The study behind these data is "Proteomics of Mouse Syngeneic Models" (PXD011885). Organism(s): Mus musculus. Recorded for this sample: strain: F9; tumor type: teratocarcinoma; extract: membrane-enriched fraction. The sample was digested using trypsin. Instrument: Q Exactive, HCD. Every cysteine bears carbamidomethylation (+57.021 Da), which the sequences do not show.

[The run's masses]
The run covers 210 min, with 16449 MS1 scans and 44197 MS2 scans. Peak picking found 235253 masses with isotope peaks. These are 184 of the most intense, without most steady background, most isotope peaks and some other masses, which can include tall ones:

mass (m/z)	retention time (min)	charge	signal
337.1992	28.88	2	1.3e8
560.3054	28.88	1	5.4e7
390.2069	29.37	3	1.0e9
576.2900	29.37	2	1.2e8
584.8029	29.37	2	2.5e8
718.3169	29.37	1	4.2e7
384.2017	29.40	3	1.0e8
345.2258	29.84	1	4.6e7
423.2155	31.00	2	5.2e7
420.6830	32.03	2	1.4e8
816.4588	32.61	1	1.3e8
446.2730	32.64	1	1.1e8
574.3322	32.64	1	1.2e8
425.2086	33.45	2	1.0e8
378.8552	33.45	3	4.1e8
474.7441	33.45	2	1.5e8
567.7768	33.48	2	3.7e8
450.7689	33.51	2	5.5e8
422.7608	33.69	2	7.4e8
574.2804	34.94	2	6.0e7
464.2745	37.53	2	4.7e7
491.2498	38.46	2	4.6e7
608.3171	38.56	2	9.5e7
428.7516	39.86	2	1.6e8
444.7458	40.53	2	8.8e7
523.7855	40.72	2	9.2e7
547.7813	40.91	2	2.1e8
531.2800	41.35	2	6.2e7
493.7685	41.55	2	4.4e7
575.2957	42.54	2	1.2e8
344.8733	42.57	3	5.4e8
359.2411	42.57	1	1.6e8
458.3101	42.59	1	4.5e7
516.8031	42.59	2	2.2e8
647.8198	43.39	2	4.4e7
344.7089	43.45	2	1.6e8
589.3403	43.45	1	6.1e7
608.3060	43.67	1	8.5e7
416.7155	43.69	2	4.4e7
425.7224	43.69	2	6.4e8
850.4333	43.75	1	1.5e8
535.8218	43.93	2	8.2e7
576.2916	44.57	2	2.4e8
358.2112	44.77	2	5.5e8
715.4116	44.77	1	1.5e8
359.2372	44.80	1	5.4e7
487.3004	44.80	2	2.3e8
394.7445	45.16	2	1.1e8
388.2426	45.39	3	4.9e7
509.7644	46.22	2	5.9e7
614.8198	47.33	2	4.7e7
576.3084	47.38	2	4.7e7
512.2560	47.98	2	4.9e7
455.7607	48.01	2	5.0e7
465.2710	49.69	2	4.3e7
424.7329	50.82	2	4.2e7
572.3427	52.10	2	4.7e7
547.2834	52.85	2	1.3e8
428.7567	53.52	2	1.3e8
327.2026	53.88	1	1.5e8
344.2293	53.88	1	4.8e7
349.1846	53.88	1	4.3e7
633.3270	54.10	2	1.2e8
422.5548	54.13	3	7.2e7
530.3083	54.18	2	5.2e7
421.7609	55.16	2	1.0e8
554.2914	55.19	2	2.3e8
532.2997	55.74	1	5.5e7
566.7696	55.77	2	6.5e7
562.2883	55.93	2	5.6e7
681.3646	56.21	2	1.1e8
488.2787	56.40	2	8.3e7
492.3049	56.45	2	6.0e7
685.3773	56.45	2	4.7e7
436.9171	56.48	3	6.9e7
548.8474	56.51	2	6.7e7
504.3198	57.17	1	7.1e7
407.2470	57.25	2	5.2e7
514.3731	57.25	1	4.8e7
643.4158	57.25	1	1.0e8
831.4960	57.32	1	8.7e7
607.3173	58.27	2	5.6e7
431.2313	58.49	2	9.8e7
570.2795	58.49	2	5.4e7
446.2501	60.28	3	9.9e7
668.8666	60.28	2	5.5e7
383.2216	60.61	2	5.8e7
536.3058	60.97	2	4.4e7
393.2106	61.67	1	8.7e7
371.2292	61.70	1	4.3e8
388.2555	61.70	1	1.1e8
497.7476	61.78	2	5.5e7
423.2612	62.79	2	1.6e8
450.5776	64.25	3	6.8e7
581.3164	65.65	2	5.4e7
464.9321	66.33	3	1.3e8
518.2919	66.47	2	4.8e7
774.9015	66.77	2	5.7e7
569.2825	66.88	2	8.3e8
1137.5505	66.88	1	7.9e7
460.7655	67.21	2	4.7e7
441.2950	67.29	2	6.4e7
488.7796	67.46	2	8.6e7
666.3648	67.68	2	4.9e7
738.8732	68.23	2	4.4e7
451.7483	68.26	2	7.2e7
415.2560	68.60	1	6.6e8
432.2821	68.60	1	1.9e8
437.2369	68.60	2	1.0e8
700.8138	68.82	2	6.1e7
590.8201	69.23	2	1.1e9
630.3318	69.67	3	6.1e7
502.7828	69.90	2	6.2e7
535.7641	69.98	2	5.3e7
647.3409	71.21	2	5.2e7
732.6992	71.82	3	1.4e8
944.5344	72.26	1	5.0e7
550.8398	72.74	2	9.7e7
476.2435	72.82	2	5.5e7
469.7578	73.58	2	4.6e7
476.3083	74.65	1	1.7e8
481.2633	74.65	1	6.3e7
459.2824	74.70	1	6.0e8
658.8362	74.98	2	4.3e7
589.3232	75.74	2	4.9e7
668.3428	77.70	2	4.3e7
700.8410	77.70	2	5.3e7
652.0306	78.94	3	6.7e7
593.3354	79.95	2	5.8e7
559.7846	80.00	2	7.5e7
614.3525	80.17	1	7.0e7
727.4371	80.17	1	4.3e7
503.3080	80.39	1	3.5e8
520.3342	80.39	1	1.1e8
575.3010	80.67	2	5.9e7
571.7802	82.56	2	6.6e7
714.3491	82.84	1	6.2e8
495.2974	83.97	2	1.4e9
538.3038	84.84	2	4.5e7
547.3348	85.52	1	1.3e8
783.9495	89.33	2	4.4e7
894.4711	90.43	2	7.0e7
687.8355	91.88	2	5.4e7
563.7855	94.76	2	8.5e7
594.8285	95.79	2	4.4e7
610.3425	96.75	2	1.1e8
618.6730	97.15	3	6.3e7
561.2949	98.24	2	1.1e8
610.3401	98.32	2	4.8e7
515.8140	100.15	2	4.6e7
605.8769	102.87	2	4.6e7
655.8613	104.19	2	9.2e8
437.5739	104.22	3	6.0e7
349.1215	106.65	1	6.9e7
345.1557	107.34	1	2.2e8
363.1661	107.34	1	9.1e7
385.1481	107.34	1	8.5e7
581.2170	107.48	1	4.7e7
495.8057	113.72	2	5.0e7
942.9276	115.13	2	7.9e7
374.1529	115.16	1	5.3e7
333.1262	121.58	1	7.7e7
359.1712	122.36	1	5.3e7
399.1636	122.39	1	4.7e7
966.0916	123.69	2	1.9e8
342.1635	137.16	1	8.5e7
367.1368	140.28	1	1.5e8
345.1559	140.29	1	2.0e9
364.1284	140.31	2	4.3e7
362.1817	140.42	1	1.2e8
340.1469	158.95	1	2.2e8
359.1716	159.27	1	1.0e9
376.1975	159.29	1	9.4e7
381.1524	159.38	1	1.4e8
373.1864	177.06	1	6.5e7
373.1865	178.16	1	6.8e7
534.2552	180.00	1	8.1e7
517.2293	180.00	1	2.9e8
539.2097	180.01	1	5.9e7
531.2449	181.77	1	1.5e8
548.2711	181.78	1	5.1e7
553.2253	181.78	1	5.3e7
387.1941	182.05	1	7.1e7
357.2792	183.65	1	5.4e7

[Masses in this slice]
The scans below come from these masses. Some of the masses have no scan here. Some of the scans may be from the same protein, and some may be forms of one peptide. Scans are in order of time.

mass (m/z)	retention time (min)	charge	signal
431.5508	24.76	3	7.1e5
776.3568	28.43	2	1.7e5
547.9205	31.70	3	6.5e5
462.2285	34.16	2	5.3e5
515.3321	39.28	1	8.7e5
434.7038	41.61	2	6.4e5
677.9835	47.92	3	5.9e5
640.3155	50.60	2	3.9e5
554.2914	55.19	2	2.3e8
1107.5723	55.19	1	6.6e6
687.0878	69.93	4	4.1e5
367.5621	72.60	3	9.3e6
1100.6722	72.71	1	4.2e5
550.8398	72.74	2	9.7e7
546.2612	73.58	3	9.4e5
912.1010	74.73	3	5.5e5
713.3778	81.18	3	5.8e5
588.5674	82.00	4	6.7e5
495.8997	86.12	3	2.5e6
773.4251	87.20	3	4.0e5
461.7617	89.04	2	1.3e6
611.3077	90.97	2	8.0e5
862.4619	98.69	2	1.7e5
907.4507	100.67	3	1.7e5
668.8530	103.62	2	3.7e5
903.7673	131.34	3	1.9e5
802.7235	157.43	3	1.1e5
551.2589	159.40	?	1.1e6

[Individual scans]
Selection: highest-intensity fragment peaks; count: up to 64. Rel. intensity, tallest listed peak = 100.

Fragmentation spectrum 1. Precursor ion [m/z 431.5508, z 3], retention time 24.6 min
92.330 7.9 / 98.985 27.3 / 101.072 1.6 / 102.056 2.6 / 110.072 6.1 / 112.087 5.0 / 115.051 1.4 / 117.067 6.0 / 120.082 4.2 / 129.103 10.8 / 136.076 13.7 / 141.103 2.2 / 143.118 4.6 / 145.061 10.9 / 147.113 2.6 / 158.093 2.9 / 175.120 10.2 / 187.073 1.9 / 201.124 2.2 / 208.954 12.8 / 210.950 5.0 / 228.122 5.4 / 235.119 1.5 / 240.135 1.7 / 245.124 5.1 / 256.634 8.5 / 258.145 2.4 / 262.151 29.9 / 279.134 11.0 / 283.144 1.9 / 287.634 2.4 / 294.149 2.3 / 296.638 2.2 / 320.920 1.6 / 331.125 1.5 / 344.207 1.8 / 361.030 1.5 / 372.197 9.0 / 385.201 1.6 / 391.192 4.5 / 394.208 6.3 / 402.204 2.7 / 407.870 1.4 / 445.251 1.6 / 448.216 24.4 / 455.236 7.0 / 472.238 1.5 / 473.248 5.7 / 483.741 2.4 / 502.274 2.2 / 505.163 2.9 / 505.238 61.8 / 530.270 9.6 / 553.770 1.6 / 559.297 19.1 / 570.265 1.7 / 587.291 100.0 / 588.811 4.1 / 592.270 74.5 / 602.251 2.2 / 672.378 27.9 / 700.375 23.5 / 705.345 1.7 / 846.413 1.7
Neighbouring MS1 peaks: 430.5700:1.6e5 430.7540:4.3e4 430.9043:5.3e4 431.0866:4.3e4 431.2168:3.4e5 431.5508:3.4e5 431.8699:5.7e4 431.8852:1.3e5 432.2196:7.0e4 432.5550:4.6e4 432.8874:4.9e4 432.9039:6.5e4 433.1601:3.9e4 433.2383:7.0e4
Assigned peaks: no assignments
Candidate sequences: unassigned
A peptide near this m/z would explain some peaks: RSGATGGLSGGESR, charge 3, m/z 431.22; its peaks: 175.120 = y1+, 262.151 = y2+, 372.197 = b4+, 391.192 = y3+, 448.216 = y4+, 473.248 = b5+, 505.238 = y5+, 530.270 = b6+, 587.291 = b7+, 592.270 = y6+, 700.375 = b8+

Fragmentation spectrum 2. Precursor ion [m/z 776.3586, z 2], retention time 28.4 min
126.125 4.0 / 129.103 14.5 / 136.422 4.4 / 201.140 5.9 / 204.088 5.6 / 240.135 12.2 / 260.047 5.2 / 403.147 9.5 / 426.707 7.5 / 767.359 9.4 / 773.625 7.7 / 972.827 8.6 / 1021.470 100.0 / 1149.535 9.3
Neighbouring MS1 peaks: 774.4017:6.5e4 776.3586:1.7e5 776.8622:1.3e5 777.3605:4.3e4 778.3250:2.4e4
Assigned peaks: 1021.470 = y8+, 403.147 = b4+, 767.359 = parent-H2O++
Candidate sequences:
1. GSEEKPTQENNYR	low
From: Sodium-dependent phosphate transporter 2 (Slc20a2, Q80UP8), if the peptide is right

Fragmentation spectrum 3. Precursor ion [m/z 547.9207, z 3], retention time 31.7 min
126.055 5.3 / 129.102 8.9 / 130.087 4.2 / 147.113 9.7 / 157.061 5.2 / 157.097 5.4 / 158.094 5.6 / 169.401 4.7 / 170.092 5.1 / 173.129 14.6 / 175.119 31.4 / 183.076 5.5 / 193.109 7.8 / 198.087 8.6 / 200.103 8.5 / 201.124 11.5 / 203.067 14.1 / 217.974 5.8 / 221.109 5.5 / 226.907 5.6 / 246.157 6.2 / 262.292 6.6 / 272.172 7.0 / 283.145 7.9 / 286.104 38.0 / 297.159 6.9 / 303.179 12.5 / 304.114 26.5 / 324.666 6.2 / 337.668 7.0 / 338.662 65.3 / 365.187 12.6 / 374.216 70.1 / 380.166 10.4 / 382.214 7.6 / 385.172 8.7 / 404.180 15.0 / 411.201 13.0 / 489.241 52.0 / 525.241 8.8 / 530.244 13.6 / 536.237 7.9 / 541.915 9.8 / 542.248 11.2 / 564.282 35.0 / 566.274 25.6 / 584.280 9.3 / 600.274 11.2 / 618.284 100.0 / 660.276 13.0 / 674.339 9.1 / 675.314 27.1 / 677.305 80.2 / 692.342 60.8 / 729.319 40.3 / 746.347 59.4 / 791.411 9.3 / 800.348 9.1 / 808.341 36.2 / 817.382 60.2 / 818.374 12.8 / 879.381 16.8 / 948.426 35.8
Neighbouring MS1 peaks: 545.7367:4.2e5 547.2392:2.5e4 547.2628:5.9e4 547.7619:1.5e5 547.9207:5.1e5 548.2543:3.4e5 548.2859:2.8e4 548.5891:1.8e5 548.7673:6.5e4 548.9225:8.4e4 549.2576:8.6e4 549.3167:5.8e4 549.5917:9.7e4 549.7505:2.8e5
Assigned peaks: 618.284 = y5+, 677.305 = b6-NH3+, 374.216 = y3+, 338.662 = b6-H2O++, 817.382 = y7+, 746.347 = y6+, 489.241 = y4+, 729.319 = y6-NH3+, 808.341 = b7-NH3+, 948.426 = y8+, 175.119 = y1+, 566.274 = b5+, 879.381 = b8-NH3+, 404.180 = b7-H2O++, 411.201 = b4-H2O+, 303.179 = y2+, 600.274 = y5-H2O+, 542.248 = parent-NH3+++, 380.166 = int(NHQ), 541.915 = parent-H2O+++, 800.348 = y7-NH3+, 198.087 = b2-H2O+, 200.103 = int(AQ), 297.159 = b3-H2O+, 158.094 = y1-NH3+
Candidate sequences:
1. QSVNHQMAQEDAQR	high
From: Annexin A7 (Anxa7, Q07076)

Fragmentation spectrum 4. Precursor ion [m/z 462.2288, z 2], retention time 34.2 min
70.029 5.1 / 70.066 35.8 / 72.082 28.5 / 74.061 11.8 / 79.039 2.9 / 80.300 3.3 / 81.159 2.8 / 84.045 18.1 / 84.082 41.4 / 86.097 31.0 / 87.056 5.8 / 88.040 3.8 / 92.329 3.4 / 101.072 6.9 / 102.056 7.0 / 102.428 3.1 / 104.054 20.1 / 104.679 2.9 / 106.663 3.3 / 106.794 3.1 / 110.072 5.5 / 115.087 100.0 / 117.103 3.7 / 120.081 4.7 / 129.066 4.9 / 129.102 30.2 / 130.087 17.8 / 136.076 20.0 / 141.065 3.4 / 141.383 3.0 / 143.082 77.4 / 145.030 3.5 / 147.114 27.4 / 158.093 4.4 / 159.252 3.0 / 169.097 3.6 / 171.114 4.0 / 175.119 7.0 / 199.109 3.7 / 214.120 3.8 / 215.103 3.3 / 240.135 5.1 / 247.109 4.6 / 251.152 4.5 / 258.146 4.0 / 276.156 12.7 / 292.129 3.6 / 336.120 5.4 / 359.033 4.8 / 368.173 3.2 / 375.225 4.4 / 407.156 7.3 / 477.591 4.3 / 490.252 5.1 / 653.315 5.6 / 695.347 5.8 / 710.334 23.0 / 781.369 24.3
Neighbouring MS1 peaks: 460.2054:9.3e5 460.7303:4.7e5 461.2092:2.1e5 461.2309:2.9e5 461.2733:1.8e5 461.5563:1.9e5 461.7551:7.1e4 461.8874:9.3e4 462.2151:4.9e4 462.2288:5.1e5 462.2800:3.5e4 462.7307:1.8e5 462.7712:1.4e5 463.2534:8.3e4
Assigned peaks: 115.087 = a2+, 143.082 = b2+, 84.082 = immonium K-NH3, 129.102 = y1-H2O+, 72.082 = immonium V, 147.114 = y1+, 781.369 = y7+, 710.334 = y6+, 136.076 = immonium Y, 84.045 = immonium E-H2O, 130.087 = y1-NH3+, 276.156 = y2+, 407.156 = int(AGYD), 102.056 = immonium E, 101.072 = int(AG-CO), 653.315 = y5+, 336.120 = int(GYD), 490.252 = y4+, 129.066 = int(AG), 375.225 = y3+, 258.146 = y2-H2O+, 88.040 = immonium D, 214.120 = b3+, 292.129 = int(AGY), 215.103 = int(DV)
Candidate sequences:
1. AAAGYDVEK	high
From: Histone H1.4 (H1-4, P43274) (or a close relative)

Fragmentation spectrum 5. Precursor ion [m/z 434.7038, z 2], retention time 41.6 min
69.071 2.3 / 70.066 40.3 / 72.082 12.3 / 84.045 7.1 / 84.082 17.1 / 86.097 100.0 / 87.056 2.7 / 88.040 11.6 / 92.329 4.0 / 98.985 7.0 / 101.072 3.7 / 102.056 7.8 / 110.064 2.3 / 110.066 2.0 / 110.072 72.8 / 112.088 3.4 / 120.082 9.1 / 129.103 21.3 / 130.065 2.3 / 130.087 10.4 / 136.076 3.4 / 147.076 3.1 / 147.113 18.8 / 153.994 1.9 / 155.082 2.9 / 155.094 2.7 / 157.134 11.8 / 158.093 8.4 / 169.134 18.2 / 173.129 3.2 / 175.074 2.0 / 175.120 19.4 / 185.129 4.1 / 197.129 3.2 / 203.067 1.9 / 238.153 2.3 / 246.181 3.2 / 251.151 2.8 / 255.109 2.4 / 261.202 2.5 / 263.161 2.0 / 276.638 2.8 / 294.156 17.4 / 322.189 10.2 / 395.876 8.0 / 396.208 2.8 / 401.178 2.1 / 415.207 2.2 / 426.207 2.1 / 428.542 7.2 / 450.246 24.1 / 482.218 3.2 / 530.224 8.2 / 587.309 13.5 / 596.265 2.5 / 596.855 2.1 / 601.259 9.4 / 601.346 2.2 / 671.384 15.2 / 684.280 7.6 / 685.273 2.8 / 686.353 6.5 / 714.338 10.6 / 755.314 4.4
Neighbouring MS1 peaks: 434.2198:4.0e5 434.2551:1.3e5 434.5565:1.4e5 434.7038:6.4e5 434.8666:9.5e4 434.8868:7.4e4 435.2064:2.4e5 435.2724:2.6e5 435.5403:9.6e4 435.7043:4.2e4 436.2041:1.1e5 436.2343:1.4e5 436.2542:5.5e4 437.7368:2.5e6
Assigned peaks: 86.097 = immonium L/I, 175.120 = y1+, 157.134 = a2+, 88.040 = immonium D, 322.189 = y2+, 120.082 = immonium F, 158.093 = y1-NH3+, 684.280 = y5+, 755.314 = y6+, 185.129 = b2+, 112.088 = immonium R-NH3, 482.218 = y3+
Candidate sequences:
1. IASDCFR	high
From: NTF2-related export protein 2 (Nxt2, Q3UNA4) (or a close relative)

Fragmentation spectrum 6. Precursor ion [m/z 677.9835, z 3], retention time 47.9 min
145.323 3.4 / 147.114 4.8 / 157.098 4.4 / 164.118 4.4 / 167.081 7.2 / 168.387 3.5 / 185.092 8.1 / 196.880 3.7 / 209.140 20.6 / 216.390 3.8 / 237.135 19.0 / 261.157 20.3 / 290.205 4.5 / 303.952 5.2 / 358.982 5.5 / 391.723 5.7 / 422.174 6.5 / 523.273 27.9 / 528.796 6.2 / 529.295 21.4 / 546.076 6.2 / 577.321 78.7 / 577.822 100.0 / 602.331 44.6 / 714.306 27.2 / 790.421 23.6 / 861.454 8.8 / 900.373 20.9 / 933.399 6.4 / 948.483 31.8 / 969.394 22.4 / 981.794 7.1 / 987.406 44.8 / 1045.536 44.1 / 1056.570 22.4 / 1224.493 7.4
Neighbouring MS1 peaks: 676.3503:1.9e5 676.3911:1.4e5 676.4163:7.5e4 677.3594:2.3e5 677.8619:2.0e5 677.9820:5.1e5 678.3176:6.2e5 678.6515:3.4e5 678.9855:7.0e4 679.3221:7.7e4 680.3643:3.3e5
Assigned peaks: 987.406 = b10+, 602.331 = y5+, 1045.536 = y10+, 948.483 = y9+, 523.273 = y10++, 714.306 = b7+, 790.421 = y7+, 969.394 = b10-H2O+, 900.373 = b9+, 209.140 = a2+, 261.157 = y2+, 237.135 = b2+, 861.454 = y8+, 185.092 = int(SP), 167.081 = int(SP-H2O), 422.174 = b8++, 147.114 = y1+, 157.098 = int(SP-CO)
Candidate sequences:
1. HVSTSSDEGSPSASTPMINK	high
From: Volume-regulated anion channel subunit LRRC8D (Lrrc8d, Q8BGR2)

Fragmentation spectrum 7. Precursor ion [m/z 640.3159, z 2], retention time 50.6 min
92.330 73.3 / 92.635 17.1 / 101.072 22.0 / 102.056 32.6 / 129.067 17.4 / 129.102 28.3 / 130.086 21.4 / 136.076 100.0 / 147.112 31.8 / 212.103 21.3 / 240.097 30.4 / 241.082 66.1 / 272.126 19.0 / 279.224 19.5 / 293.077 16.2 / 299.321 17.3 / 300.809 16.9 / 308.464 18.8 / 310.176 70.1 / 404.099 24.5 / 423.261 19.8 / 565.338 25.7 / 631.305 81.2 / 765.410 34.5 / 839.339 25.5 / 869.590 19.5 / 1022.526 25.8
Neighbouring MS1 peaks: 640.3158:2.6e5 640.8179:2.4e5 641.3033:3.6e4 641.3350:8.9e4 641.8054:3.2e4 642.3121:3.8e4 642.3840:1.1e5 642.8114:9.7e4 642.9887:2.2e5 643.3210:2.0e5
Assigned peaks: 136.076 = immonium Y, 631.305 = parent-H2O++, 310.176 = y2+, 241.082 = b2-NH3+, 765.410 = y7+, 102.056 = immonium E, 147.112 = y1+, 240.097 = b2-H2O+, 129.102 = y1-H2O+, 1022.526 = y9+, 565.338 = y5+, 839.339 = b8-H2O+, 101.072 = a1+, 130.086 = y1-NH3+, 423.261 = y3+, 272.126 = int(AEA)
Candidate sequences:
1. QEEQAEAALYK	high
From: Mast/stem cell growth factor receptor Kit (Kit, P05532)

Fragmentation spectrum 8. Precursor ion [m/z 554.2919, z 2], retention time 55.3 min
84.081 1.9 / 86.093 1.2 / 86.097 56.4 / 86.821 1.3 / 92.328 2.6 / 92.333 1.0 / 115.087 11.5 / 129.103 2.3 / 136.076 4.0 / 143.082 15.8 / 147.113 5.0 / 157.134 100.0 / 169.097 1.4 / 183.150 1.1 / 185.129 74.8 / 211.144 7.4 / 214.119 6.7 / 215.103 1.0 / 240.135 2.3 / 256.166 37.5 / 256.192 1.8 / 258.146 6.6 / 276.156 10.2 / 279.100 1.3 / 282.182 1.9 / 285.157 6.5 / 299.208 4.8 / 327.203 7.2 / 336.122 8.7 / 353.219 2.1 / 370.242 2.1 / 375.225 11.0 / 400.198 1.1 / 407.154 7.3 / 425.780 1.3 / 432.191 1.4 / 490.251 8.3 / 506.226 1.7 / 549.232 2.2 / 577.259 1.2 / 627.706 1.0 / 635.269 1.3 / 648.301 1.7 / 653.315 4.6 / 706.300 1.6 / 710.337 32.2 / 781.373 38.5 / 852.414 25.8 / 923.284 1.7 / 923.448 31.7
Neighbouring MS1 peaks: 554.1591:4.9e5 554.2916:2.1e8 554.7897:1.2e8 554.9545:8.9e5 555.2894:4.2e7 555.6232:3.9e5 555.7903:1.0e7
Compared with scan 4, this peptide measures about 184.13 Da heavier. Recurring here: that scan's y1+, y2+, y3+, y4+, y5+, y6+ and y7+. Moved by the same mass: scan 4's b2+ to 327.203 (b4+ here).
Assigned peaks: 157.134 = a2+, 185.129 = b2+, 86.097 = immonium L/I, 781.373 = y7+, 256.166 = b3+, 710.337 = y6+, 923.448 = y9+, 852.414 = y8+, 143.082 = int(AA), 115.087 = int(AA-CO), 375.225 = y3+, 276.156 = y2+, 336.122 = int(GYD), 490.251 = y4+, 407.154 = int(AGYD), 327.203 = b4+, 214.119 = int(AAA), 258.146 = y2-H2O+, 147.113 = y1+, 299.208 = a4+, 653.315 = y5+, 136.076 = immonium Y, 129.103 = y1-H2O+, 84.081 = immonium K-NH3, 279.100 = int(YD), 215.103 = int(DV)
Candidate sequences:
1. ALAAAGYDVEK	high
From: Histone H1.4 (H1-4, P43274) (or a close relative)

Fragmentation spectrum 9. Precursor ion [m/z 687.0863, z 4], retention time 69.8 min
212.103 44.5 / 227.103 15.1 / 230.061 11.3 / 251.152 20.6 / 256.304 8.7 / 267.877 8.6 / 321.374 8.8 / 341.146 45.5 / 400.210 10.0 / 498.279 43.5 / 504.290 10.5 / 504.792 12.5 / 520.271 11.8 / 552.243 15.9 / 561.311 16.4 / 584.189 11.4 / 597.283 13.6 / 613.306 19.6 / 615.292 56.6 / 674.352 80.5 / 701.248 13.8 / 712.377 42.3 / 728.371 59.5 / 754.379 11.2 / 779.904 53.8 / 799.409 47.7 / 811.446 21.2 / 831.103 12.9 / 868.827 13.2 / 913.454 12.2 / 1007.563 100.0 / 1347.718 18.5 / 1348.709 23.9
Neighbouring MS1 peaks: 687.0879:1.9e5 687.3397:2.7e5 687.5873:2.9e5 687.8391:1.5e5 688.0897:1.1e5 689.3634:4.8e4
Assigned peaks: 1007.563 = y9+, 674.352 = y12++, 728.371 = b6+, 615.292 = b5+, 779.904 = y14++, 799.409 = b7+, 341.146 = int(NPE), 212.103 = int(NP), 498.279 = y4+, 712.377 = y6+, 1348.709 = y12+ M+1, 811.446 = y7+, 251.152 = b2+, 613.306 = y5+, 1347.718 = y12+, 561.311 = y10++, 552.243 = int(PNPEN), 227.103 = int(PE), 597.283 = b5-H2O+, 504.792 = y9++ M+1, 913.454 = b8+, 520.271 = y14+++, 504.290 = y9++, 400.210 = b7++
Candidate sequences:
1. HIYSNLANCNPNPENPVVVDHSVR	high
From: Mast/stem cell growth factor receptor Kit (Kit, P05532)

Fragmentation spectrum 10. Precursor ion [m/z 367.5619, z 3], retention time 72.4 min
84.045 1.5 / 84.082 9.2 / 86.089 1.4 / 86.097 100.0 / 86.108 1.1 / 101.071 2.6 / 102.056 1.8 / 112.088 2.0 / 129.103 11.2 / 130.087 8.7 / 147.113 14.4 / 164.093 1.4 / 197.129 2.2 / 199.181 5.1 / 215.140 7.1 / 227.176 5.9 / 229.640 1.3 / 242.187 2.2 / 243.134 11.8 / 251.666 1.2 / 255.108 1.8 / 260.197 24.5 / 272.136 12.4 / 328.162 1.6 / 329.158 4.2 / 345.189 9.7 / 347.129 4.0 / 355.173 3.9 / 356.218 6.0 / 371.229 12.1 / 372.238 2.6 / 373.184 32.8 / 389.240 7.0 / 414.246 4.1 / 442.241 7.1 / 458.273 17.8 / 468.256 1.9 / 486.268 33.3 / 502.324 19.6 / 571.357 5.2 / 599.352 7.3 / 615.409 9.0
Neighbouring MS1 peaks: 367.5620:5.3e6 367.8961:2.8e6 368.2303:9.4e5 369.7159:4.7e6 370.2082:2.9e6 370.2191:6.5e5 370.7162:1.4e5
Assigned peaks: 86.097 = immonium L/I, 486.268 = b4+, 260.197 = y2+, 502.324 = y4+, 458.273 = a4+, 147.113 = y1+, 371.229 = y3-H2O+, 243.134 = int(LE), 129.103 = y1-H2O+, 84.082 = immonium K-NH3, 615.409 = y5+, 130.087 = y1-NH3+, 599.352 = b5+, 215.140 = int(LE-CO), 389.240 = y3+, 356.218 = int(LEL), 227.176 = int(LL), 571.357 = a5+, 199.181 = int(LL-CO), 242.187 = y2-H2O+, 112.088 = immonium R-NH3, 468.256 = b4-H2O+, 102.056 = immonium E, 84.045 = immonium E-H2O, 251.666 = y4++
Candidate sequences:
1. SRLELLELK	fairly high
From: SH3 domain-containing protein 21 (Sh3d21, Q7TSG5)

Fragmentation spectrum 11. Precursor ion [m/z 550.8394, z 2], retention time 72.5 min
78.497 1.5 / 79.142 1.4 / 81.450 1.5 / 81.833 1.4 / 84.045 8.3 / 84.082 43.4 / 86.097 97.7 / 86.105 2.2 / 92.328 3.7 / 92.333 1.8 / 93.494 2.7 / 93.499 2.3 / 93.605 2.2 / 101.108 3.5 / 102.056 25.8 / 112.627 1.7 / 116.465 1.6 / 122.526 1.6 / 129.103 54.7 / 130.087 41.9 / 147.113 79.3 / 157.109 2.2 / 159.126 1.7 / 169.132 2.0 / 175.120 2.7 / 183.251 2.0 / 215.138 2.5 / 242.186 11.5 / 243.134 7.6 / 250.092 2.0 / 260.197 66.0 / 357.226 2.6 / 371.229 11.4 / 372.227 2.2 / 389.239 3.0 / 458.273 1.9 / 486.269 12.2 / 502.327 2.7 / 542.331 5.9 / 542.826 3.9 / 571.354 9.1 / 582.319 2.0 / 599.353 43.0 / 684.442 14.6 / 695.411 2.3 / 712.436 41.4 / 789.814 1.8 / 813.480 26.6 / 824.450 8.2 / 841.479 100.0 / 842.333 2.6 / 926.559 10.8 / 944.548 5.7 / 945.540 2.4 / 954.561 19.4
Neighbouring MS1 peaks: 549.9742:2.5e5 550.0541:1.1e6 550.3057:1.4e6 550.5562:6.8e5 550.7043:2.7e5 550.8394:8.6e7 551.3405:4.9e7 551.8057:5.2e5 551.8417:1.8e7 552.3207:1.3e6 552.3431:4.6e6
Same neutral mass as scan 10, at another charge and at about the same time. Shared peaks include that scan's b4+, b5+, y1+, y2+, y3+ and y4+.
Assigned peaks: 841.479 = b7+, 86.097 = immonium L/I, 147.113 = y1+, 260.197 = y2+, 129.103 = y1-H2O+, 84.082 = immonium K-NH3, 599.353 = b5+, 130.087 = y1-NH3+, 712.436 = b6+, 813.480 = a7+, 102.056 = immonium E, 954.561 = b8+, 684.442 = a6+, 486.269 = b4+, 242.186 = y2-H2O+, 371.229 = y3-H2O+, 571.354 = a5+, 84.045 = immonium E-H2O, 824.450 = b7-NH3+, 243.134 = int(LE), 101.108 = immonium K, 389.239 = y3+, 502.327 = y4+, 357.226 = b3+, 215.138 = int(LE-CO), 695.411 = b6-NH3+, 458.273 = a4+
Candidate sequences:
1. SRLELLELK	fairly high
From: SH3 domain-containing protein 21 (Sh3d21, Q7TSG5)

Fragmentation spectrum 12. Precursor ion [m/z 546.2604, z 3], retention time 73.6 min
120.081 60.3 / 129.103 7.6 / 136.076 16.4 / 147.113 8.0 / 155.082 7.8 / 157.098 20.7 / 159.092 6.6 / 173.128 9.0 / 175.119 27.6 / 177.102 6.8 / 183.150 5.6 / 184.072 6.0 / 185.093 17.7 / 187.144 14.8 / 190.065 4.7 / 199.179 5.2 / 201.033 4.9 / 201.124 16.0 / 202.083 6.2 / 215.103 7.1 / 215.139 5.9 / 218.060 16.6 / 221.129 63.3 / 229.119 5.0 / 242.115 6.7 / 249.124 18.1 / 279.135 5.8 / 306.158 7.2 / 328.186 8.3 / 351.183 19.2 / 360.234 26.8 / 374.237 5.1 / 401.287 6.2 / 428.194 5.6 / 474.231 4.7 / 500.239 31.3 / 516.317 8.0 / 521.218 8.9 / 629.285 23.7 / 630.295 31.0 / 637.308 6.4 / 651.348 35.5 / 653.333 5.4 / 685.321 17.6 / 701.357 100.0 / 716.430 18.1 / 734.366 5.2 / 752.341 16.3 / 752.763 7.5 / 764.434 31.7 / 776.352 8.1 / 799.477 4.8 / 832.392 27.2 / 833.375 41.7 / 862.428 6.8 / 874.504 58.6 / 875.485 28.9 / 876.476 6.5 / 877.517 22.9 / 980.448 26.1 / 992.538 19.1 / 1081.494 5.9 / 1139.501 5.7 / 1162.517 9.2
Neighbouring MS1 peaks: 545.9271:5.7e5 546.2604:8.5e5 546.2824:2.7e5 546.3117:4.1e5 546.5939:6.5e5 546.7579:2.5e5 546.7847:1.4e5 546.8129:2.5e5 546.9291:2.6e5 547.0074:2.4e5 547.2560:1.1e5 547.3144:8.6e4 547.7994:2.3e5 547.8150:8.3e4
Assigned peaks: 120.081 = immonium F, 833.375 = y7+, 500.239 = y4+, 175.119 = y1+, 980.448 = y8+, 629.285 = y5+, 157.098 = a2+, 185.093 = b2+, 776.352 = y6+, 306.158 = y2+, 242.115 = y4-NH3++, 1081.494 = y9+
Candidate sequences:
1. SPISNGTFGFEGHMR	high
From: Sodium-dependent phosphate transporter 2 (Slc20a2, Q80UP8)
Likely also present: VDILYNNIK, charge 2, m/z 546.31; its peaks: 147.113 = y1+, 215.103 = b2+, 328.186 = b3+, 651.348 = y5+, 764.434 = y6+, 877.517 = y7+, 992.538 = y8+

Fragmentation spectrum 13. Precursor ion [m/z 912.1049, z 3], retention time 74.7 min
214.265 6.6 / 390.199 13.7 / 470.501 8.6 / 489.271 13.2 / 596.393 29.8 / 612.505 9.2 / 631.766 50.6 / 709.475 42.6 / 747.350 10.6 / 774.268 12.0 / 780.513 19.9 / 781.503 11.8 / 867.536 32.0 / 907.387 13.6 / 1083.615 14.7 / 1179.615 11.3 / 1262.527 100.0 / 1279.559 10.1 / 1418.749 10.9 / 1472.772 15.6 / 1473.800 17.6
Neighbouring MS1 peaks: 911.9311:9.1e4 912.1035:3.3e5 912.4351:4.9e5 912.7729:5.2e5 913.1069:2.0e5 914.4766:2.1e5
Assigned peaks: 1262.527 = y10+, 631.766 = y10++, 709.475 = b7+, 867.536 = b9+, 596.393 = b6+, 780.513 = b8+, 1472.772 = b15+, 1083.615 = b11+, 390.199 = y3+, 907.387 = y7+, 489.271 = y4+, 774.268 = int(PEECEE), 747.350 = y6+
Candidate sequences:
1. RLAALALASSENSSTPEECEEVNEK	fairly high
From: Nucleolar protein 56 (Nop56, Q9D6Z1)

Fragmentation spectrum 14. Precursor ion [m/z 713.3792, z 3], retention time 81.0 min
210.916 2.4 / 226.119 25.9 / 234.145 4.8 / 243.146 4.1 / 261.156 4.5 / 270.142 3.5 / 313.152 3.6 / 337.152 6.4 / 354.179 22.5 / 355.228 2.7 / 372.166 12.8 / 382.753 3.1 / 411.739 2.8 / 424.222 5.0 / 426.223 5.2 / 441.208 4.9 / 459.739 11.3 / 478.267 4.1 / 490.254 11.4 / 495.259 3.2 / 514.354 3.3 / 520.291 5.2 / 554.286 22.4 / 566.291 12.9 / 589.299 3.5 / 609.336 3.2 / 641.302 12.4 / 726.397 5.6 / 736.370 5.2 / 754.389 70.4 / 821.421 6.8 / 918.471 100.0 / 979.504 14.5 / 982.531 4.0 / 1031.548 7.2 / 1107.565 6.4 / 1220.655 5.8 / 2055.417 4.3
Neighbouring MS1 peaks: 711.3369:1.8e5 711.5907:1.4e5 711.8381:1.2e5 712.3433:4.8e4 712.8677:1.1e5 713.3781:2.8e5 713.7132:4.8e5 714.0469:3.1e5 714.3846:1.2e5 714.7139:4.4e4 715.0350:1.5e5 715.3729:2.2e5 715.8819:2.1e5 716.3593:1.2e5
Assigned peaks: 918.471 = y8+, 754.389 = b7+, 226.119 = int(PQ), 354.179 = int(PQQ), 554.286 = b10++, 979.504 = b9+, 372.166 = b3+, 641.302 = b6+, 490.254 = b9++, 459.739 = y8++, 1031.548 = y9+, 821.421 = y7+, 1107.565 = b10+, 1220.655 = b11+, 726.397 = a7+, 426.223 = b8++, 736.370 = b7-H2O+, 441.208 = int(PSQQ), 234.145 = y2+, 478.267 = y4+, 313.152 = int(PSQ), 589.299 = y5-NH3+
Candidate sequences:
1. FSHPTALPQQLPSQQLMSK	high
From: La-related protein 1 (Larp1, Q6ZQ58)

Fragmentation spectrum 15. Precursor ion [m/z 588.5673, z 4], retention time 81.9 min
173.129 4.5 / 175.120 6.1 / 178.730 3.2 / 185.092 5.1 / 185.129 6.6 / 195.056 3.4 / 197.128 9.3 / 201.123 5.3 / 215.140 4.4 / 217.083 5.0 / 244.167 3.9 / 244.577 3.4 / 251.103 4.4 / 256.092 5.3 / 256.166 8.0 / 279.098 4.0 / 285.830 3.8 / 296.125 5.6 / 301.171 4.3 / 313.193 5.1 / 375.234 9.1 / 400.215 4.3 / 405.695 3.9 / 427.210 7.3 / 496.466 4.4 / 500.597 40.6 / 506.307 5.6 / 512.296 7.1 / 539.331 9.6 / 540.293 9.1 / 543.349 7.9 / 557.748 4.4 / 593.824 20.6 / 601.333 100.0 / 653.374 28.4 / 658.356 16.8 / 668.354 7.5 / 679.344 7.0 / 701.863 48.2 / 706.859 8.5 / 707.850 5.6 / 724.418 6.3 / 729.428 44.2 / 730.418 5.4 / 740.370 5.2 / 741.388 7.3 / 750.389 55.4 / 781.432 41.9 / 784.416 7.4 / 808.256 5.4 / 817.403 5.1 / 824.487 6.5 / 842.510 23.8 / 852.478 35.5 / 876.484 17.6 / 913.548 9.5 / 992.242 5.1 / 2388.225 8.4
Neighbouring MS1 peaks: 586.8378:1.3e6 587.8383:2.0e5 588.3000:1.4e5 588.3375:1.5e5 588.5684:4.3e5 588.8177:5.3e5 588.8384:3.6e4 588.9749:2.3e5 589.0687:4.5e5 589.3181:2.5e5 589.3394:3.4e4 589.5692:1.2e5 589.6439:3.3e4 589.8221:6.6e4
Assigned peaks: 601.333 = y5+, 750.389 = y14++, 701.863 = y13++, 729.428 = y6+, 781.432 = b8+, 500.597 = y14+++, 852.478 = b9+, 653.374 = b6+, 842.510 = y7+, 593.824 = y11++, 658.356 = y12++, 913.548 = y8+, 540.293 = b5+, 375.234 = y3+, 784.416 = parent+++, 741.388 = y14-H2O++, 427.210 = b4+, 512.296 = a5+, 185.129 = int(LA), 824.487 = y7-H2O+, 724.418 = b7+, 175.120 = y1+, 201.123 = int(LS), 185.092 = int(PS), 217.083 = int(SE), 173.129 = int(LS-CO), 301.171 = y5++
Candidate sequences:
1. FAAHLLAGAPSEGSEALKPELSR	high
From: Nucleolar complex protein 3 homolog (Noc3l, Q8VI84)

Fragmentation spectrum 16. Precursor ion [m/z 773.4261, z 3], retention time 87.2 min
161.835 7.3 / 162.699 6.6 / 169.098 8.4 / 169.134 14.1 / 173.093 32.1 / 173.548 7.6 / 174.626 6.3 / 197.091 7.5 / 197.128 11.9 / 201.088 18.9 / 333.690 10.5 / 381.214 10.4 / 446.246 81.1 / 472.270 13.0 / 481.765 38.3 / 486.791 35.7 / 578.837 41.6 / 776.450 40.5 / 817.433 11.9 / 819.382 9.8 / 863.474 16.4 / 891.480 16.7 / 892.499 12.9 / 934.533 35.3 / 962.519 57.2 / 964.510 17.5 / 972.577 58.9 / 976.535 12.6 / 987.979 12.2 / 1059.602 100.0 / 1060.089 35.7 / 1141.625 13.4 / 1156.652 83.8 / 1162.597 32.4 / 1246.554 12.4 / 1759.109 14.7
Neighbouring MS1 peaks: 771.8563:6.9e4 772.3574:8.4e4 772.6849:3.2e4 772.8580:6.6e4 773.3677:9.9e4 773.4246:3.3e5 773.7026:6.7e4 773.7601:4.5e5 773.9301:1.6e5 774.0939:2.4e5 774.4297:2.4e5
Assigned peaks: 1059.602 = y10+, 1156.652 = y11+, 972.577 = y9+, 578.837 = y11++, 776.450 = y7+, 486.791 = y9++, 1162.597 = b11+, 173.093 = a2+, 201.088 = b2+, 169.134 = int(PV-CO), 472.270 = int(PAFR), 197.128 = int(PV), 381.214 = int(PSPV), 169.098 = int(PA)
Candidate sequences:
1. AEPAFRPPPQAPSPVNTSTLLK	low
From: DNA-directed RNA polymerase, mitochondrial (Polrmt, Q8BKF1), if the peptide is right

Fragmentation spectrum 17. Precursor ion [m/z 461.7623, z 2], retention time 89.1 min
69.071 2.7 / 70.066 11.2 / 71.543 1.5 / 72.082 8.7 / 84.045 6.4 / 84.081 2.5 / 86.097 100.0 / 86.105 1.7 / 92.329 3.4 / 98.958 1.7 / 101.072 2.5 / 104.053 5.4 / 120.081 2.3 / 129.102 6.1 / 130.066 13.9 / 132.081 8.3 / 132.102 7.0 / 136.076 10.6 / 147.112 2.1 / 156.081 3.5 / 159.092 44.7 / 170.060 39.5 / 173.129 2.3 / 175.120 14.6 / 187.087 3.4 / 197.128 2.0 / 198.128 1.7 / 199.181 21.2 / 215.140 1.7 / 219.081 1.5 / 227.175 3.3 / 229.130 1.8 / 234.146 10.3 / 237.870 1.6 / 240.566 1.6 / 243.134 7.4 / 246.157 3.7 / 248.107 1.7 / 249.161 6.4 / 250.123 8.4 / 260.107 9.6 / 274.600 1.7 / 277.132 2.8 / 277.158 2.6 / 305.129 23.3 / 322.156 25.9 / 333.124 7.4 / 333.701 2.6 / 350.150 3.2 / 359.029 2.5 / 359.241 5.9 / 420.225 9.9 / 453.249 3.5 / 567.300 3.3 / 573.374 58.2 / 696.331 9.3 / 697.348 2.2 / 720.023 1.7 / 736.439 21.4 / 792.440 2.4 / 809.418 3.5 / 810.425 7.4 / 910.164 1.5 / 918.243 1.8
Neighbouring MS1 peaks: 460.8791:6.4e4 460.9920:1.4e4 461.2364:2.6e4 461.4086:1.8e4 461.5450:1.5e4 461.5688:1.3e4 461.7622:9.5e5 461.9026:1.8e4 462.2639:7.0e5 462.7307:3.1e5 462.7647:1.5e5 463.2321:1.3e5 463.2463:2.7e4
Assigned peaks: 86.097 = immonium L/I, 573.374 = y5+, 159.092 = immonium W, 322.156 = a2+, 736.439 = y6+, 175.120 = y1+, 136.076 = immonium Y, 249.161 = int(YL-CO), 359.241 = y3+, 246.157 = y2+, 453.249 = parent-NH3++, 350.150 = b2+, 277.158 = int(YL), 197.128 = int(LT-H2O), 229.130 = y2-NH3+, 215.140 = int(LT)
Candidate sequences:
1. WYLTLAR	high
From: Methylsterol monooxygenase 1 (Msmo1, Q9CRA4)

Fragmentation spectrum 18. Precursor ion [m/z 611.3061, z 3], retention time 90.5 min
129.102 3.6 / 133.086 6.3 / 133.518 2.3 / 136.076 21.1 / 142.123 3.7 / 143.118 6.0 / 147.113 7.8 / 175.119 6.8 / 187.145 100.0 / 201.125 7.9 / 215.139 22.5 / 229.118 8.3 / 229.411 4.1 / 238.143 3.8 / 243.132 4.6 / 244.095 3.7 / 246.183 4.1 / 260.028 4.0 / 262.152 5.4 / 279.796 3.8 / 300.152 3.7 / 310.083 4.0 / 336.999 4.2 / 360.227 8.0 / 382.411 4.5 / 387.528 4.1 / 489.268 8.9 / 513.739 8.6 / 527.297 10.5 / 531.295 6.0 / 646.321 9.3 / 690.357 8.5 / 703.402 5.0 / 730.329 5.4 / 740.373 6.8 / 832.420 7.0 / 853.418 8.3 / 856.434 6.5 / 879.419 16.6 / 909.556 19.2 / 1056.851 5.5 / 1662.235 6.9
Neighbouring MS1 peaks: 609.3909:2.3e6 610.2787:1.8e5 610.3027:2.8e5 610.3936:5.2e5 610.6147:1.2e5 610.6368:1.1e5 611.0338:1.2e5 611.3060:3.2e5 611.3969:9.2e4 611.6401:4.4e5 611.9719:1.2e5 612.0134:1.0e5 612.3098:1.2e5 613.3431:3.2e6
Assigned peaks: 136.076 = immonium Y, 527.297 = b4+, 646.321 = y5+, 690.357 = b5+, 853.418 = b6+, 832.420 = y7+, 175.119 = y1+, 531.295 = y4+
Candidate sequences:
1. RQIEYYFSVDNLER	fairly high
From: La-related protein 1 (Larp1, Q6ZQ58)

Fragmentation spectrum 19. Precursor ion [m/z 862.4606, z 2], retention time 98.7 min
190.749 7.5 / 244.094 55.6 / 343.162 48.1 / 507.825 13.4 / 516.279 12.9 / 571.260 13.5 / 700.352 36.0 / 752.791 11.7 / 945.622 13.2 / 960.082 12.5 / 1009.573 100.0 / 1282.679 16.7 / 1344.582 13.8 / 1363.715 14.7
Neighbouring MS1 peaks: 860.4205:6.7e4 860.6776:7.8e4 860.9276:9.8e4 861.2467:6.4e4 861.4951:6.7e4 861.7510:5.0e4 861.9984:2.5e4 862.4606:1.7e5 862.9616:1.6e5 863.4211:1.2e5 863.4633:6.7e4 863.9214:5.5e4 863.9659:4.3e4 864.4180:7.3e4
Assigned peaks: 1009.573 = y10+, 244.094 = b2+, 343.162 = b3+, 1282.679 = y12+, 516.279 = y5+
Candidate sequences:
1. DQVVCLPVLPSPANSK	fairly high
From: Volume-regulated anion channel subunit LRRC8D (Lrrc8d, Q8BGR2)

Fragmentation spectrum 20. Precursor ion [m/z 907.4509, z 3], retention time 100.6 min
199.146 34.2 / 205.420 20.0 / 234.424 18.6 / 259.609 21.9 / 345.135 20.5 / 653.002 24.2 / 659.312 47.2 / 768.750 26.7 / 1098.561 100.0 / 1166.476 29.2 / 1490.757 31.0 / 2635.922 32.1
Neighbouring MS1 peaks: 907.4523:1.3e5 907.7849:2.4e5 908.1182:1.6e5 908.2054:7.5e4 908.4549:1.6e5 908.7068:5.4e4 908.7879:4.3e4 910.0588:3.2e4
Assigned peaks: 1098.561 = y9+, 659.312 = y5+, 199.146 = b2+
Candidate sequences:
1. VVEEINGNNYVYIDPTQLPYDHK	low
From: Mast/stem cell growth factor receptor Kit (Kit, P05532), if the peptide is right

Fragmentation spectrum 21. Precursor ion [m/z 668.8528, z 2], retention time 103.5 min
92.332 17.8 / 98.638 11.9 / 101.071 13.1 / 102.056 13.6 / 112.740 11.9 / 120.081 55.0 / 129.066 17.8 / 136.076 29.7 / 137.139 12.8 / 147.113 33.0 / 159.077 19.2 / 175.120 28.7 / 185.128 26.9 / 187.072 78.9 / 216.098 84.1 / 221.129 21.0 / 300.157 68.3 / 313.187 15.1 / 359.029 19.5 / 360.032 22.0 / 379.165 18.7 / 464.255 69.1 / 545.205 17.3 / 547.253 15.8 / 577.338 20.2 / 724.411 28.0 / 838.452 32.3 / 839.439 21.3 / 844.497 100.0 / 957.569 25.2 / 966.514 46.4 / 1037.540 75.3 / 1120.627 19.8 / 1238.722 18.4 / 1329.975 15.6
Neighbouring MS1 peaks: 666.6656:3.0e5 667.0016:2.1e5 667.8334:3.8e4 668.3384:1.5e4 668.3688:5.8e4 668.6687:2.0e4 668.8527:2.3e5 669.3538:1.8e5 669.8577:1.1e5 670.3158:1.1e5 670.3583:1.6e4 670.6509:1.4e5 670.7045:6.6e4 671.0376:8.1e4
Assigned peaks: 187.072 = b2+, 1037.540 = y9+, 464.255 = y4+, 300.157 = b3+, 120.081 = immonium F, 966.514 = y8+, 147.113 = y1+, 838.452 = y7+, 724.411 = y6+, 185.128 = int(IA), 577.338 = y5+, 159.077 = a2+, 313.187 = int(IAQ), 102.056 = immonium E, 101.071 = immonium Q
Candidate sequences:
1. GEIAQNFLSMVK	high
From: URB2 ribosome biogenesis 2 homolog (S. cerevisiae) (Urb2, E9Q7L1)

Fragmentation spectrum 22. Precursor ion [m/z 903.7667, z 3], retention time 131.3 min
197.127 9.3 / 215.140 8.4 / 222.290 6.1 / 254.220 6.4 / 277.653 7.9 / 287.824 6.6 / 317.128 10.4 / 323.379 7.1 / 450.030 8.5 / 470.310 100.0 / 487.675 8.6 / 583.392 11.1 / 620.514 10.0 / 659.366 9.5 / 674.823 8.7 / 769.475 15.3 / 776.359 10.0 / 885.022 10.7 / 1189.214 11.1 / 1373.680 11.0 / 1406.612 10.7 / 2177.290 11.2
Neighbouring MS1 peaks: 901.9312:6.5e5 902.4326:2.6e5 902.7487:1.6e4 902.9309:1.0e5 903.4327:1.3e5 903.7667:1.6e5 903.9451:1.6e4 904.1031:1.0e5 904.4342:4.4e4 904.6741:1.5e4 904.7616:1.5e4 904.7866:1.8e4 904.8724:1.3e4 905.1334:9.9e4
Assigned peaks: 470.310 = y4+, 769.475 = y6+, 583.392 = y5+, 1406.612 = y11+, 197.127 = b2-H2O+, 215.140 = b2+
Candidate sequences:
1. LTLVDTPGFGDSVDCSDCWLPVVR as its M+1 isotope	low
From: Septin-1 (Septin1, P42209), if the peptide is right

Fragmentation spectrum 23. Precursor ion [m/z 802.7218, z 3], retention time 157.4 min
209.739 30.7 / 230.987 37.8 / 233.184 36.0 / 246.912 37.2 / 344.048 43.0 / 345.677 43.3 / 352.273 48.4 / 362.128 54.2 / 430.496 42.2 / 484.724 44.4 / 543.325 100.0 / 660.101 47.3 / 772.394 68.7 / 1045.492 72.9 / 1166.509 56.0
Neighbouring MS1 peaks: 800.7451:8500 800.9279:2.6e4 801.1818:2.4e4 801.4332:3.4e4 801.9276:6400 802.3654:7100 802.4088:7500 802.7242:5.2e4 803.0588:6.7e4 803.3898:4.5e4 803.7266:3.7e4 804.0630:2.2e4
Assigned peaks: 543.325 = y5+, 1045.492 = y10+, 772.394 = y7+
Candidate sequences:
1. LAFADEVMEEILDSADNPLTGR	low
From: DNA-directed RNA polymerase, mitochondrial (Polrmt, Q8BKF1), if the peptide is right

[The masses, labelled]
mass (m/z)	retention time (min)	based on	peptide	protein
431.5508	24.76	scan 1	unlabelled	-
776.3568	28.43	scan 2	GSEEKPTQENNYR (uncertain)	Slc20a2, if the peptide is right
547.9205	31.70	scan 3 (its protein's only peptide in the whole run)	QSVNHQMAQEDAQR	Anxa7 (rests on one peptide)
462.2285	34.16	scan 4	AAAGYDVEK	H1-4 (or a close relative)
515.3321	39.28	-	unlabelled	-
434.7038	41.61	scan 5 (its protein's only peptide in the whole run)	IASDCFR	Nxt2 (or a close relative) (rests on one peptide)
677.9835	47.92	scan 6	HVSTSSDEGSPSASTPMINK	Lrrc8d
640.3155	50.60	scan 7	QEEQAEAALYK	Kit
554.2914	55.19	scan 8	ALAAAGYDVEK	H1-4 (or a close relative)
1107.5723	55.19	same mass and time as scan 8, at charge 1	ALAAAGYDVEK	H1-4 (or a close relative)
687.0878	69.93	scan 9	HIYSNLANCNPNPENPVVVDHSVR	Kit
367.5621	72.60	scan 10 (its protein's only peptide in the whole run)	SRLELLELK	Sh3d21 (rests on one peptide)
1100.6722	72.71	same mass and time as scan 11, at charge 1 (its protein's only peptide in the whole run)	SRLELLELK	Sh3d21 (rests on one peptide)
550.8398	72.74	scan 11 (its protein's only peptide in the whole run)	SRLELLELK	Sh3d21 (rests on one peptide)
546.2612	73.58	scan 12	SPISNGTFGFEGHMR	Slc20a2
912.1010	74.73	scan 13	RLAALALASSENSSTPEECEEVNEK	Nop56
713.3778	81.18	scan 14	FSHPTALPQQLPSQQLMSK	Larp1
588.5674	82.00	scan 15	FAAHLLAGAPSEGSEALKPELSR	Noc3l
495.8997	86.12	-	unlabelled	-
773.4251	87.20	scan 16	AEPAFRPPPQAPSPVNTSTLLK (uncertain)	Polrmt, if the peptide is right
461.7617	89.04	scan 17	WYLTLAR	Msmo1
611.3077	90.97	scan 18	RQIEYYFSVDNLER	Larp1
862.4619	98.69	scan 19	DQVVCLPVLPSPANSK	Lrrc8d
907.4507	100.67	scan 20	VVEEINGNNYVYIDPTQLPYDHK (uncertain)	Kit, if the peptide is right
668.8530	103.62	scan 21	GEIAQNFLSMVK	Urb2
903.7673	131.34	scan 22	LTLVDTPGFGDSVDCSDCWLPVVR as its M+1 isotope (uncertain)	Septin1, if the peptide is right
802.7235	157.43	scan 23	LAFADEVMEEILDSADNPLTGR (uncertain)	Polrmt, if the peptide is right
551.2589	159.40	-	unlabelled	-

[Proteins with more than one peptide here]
- Scans 4 and 8: 2 peptides of Histone H1.4 (H1-4, P43274). These scans cover residues 65-75 of its 219 residues. Each could also come from a close relative.
- Scans 6 and 19: 2 peptides of Volume-regulated anion channel subunit LRRC8D (Lrrc8d, Q8BGR2). These scans cover residues 50-65 and 238-257 of its 859 residues.
- Scans 7 and 9: 2 peptides of Mast/stem cell growth factor receptor Kit (Kit, P05532). These scans cover residues 697-707 and 936-959 of its 979 residues. Scan 20 may belong here too.
- Scans 14 and 18: 2 peptides of La-related protein 1 (Larp1, Q6ZQ58). These scans cover residues 384-397 and 556-574 of its 1072 residues.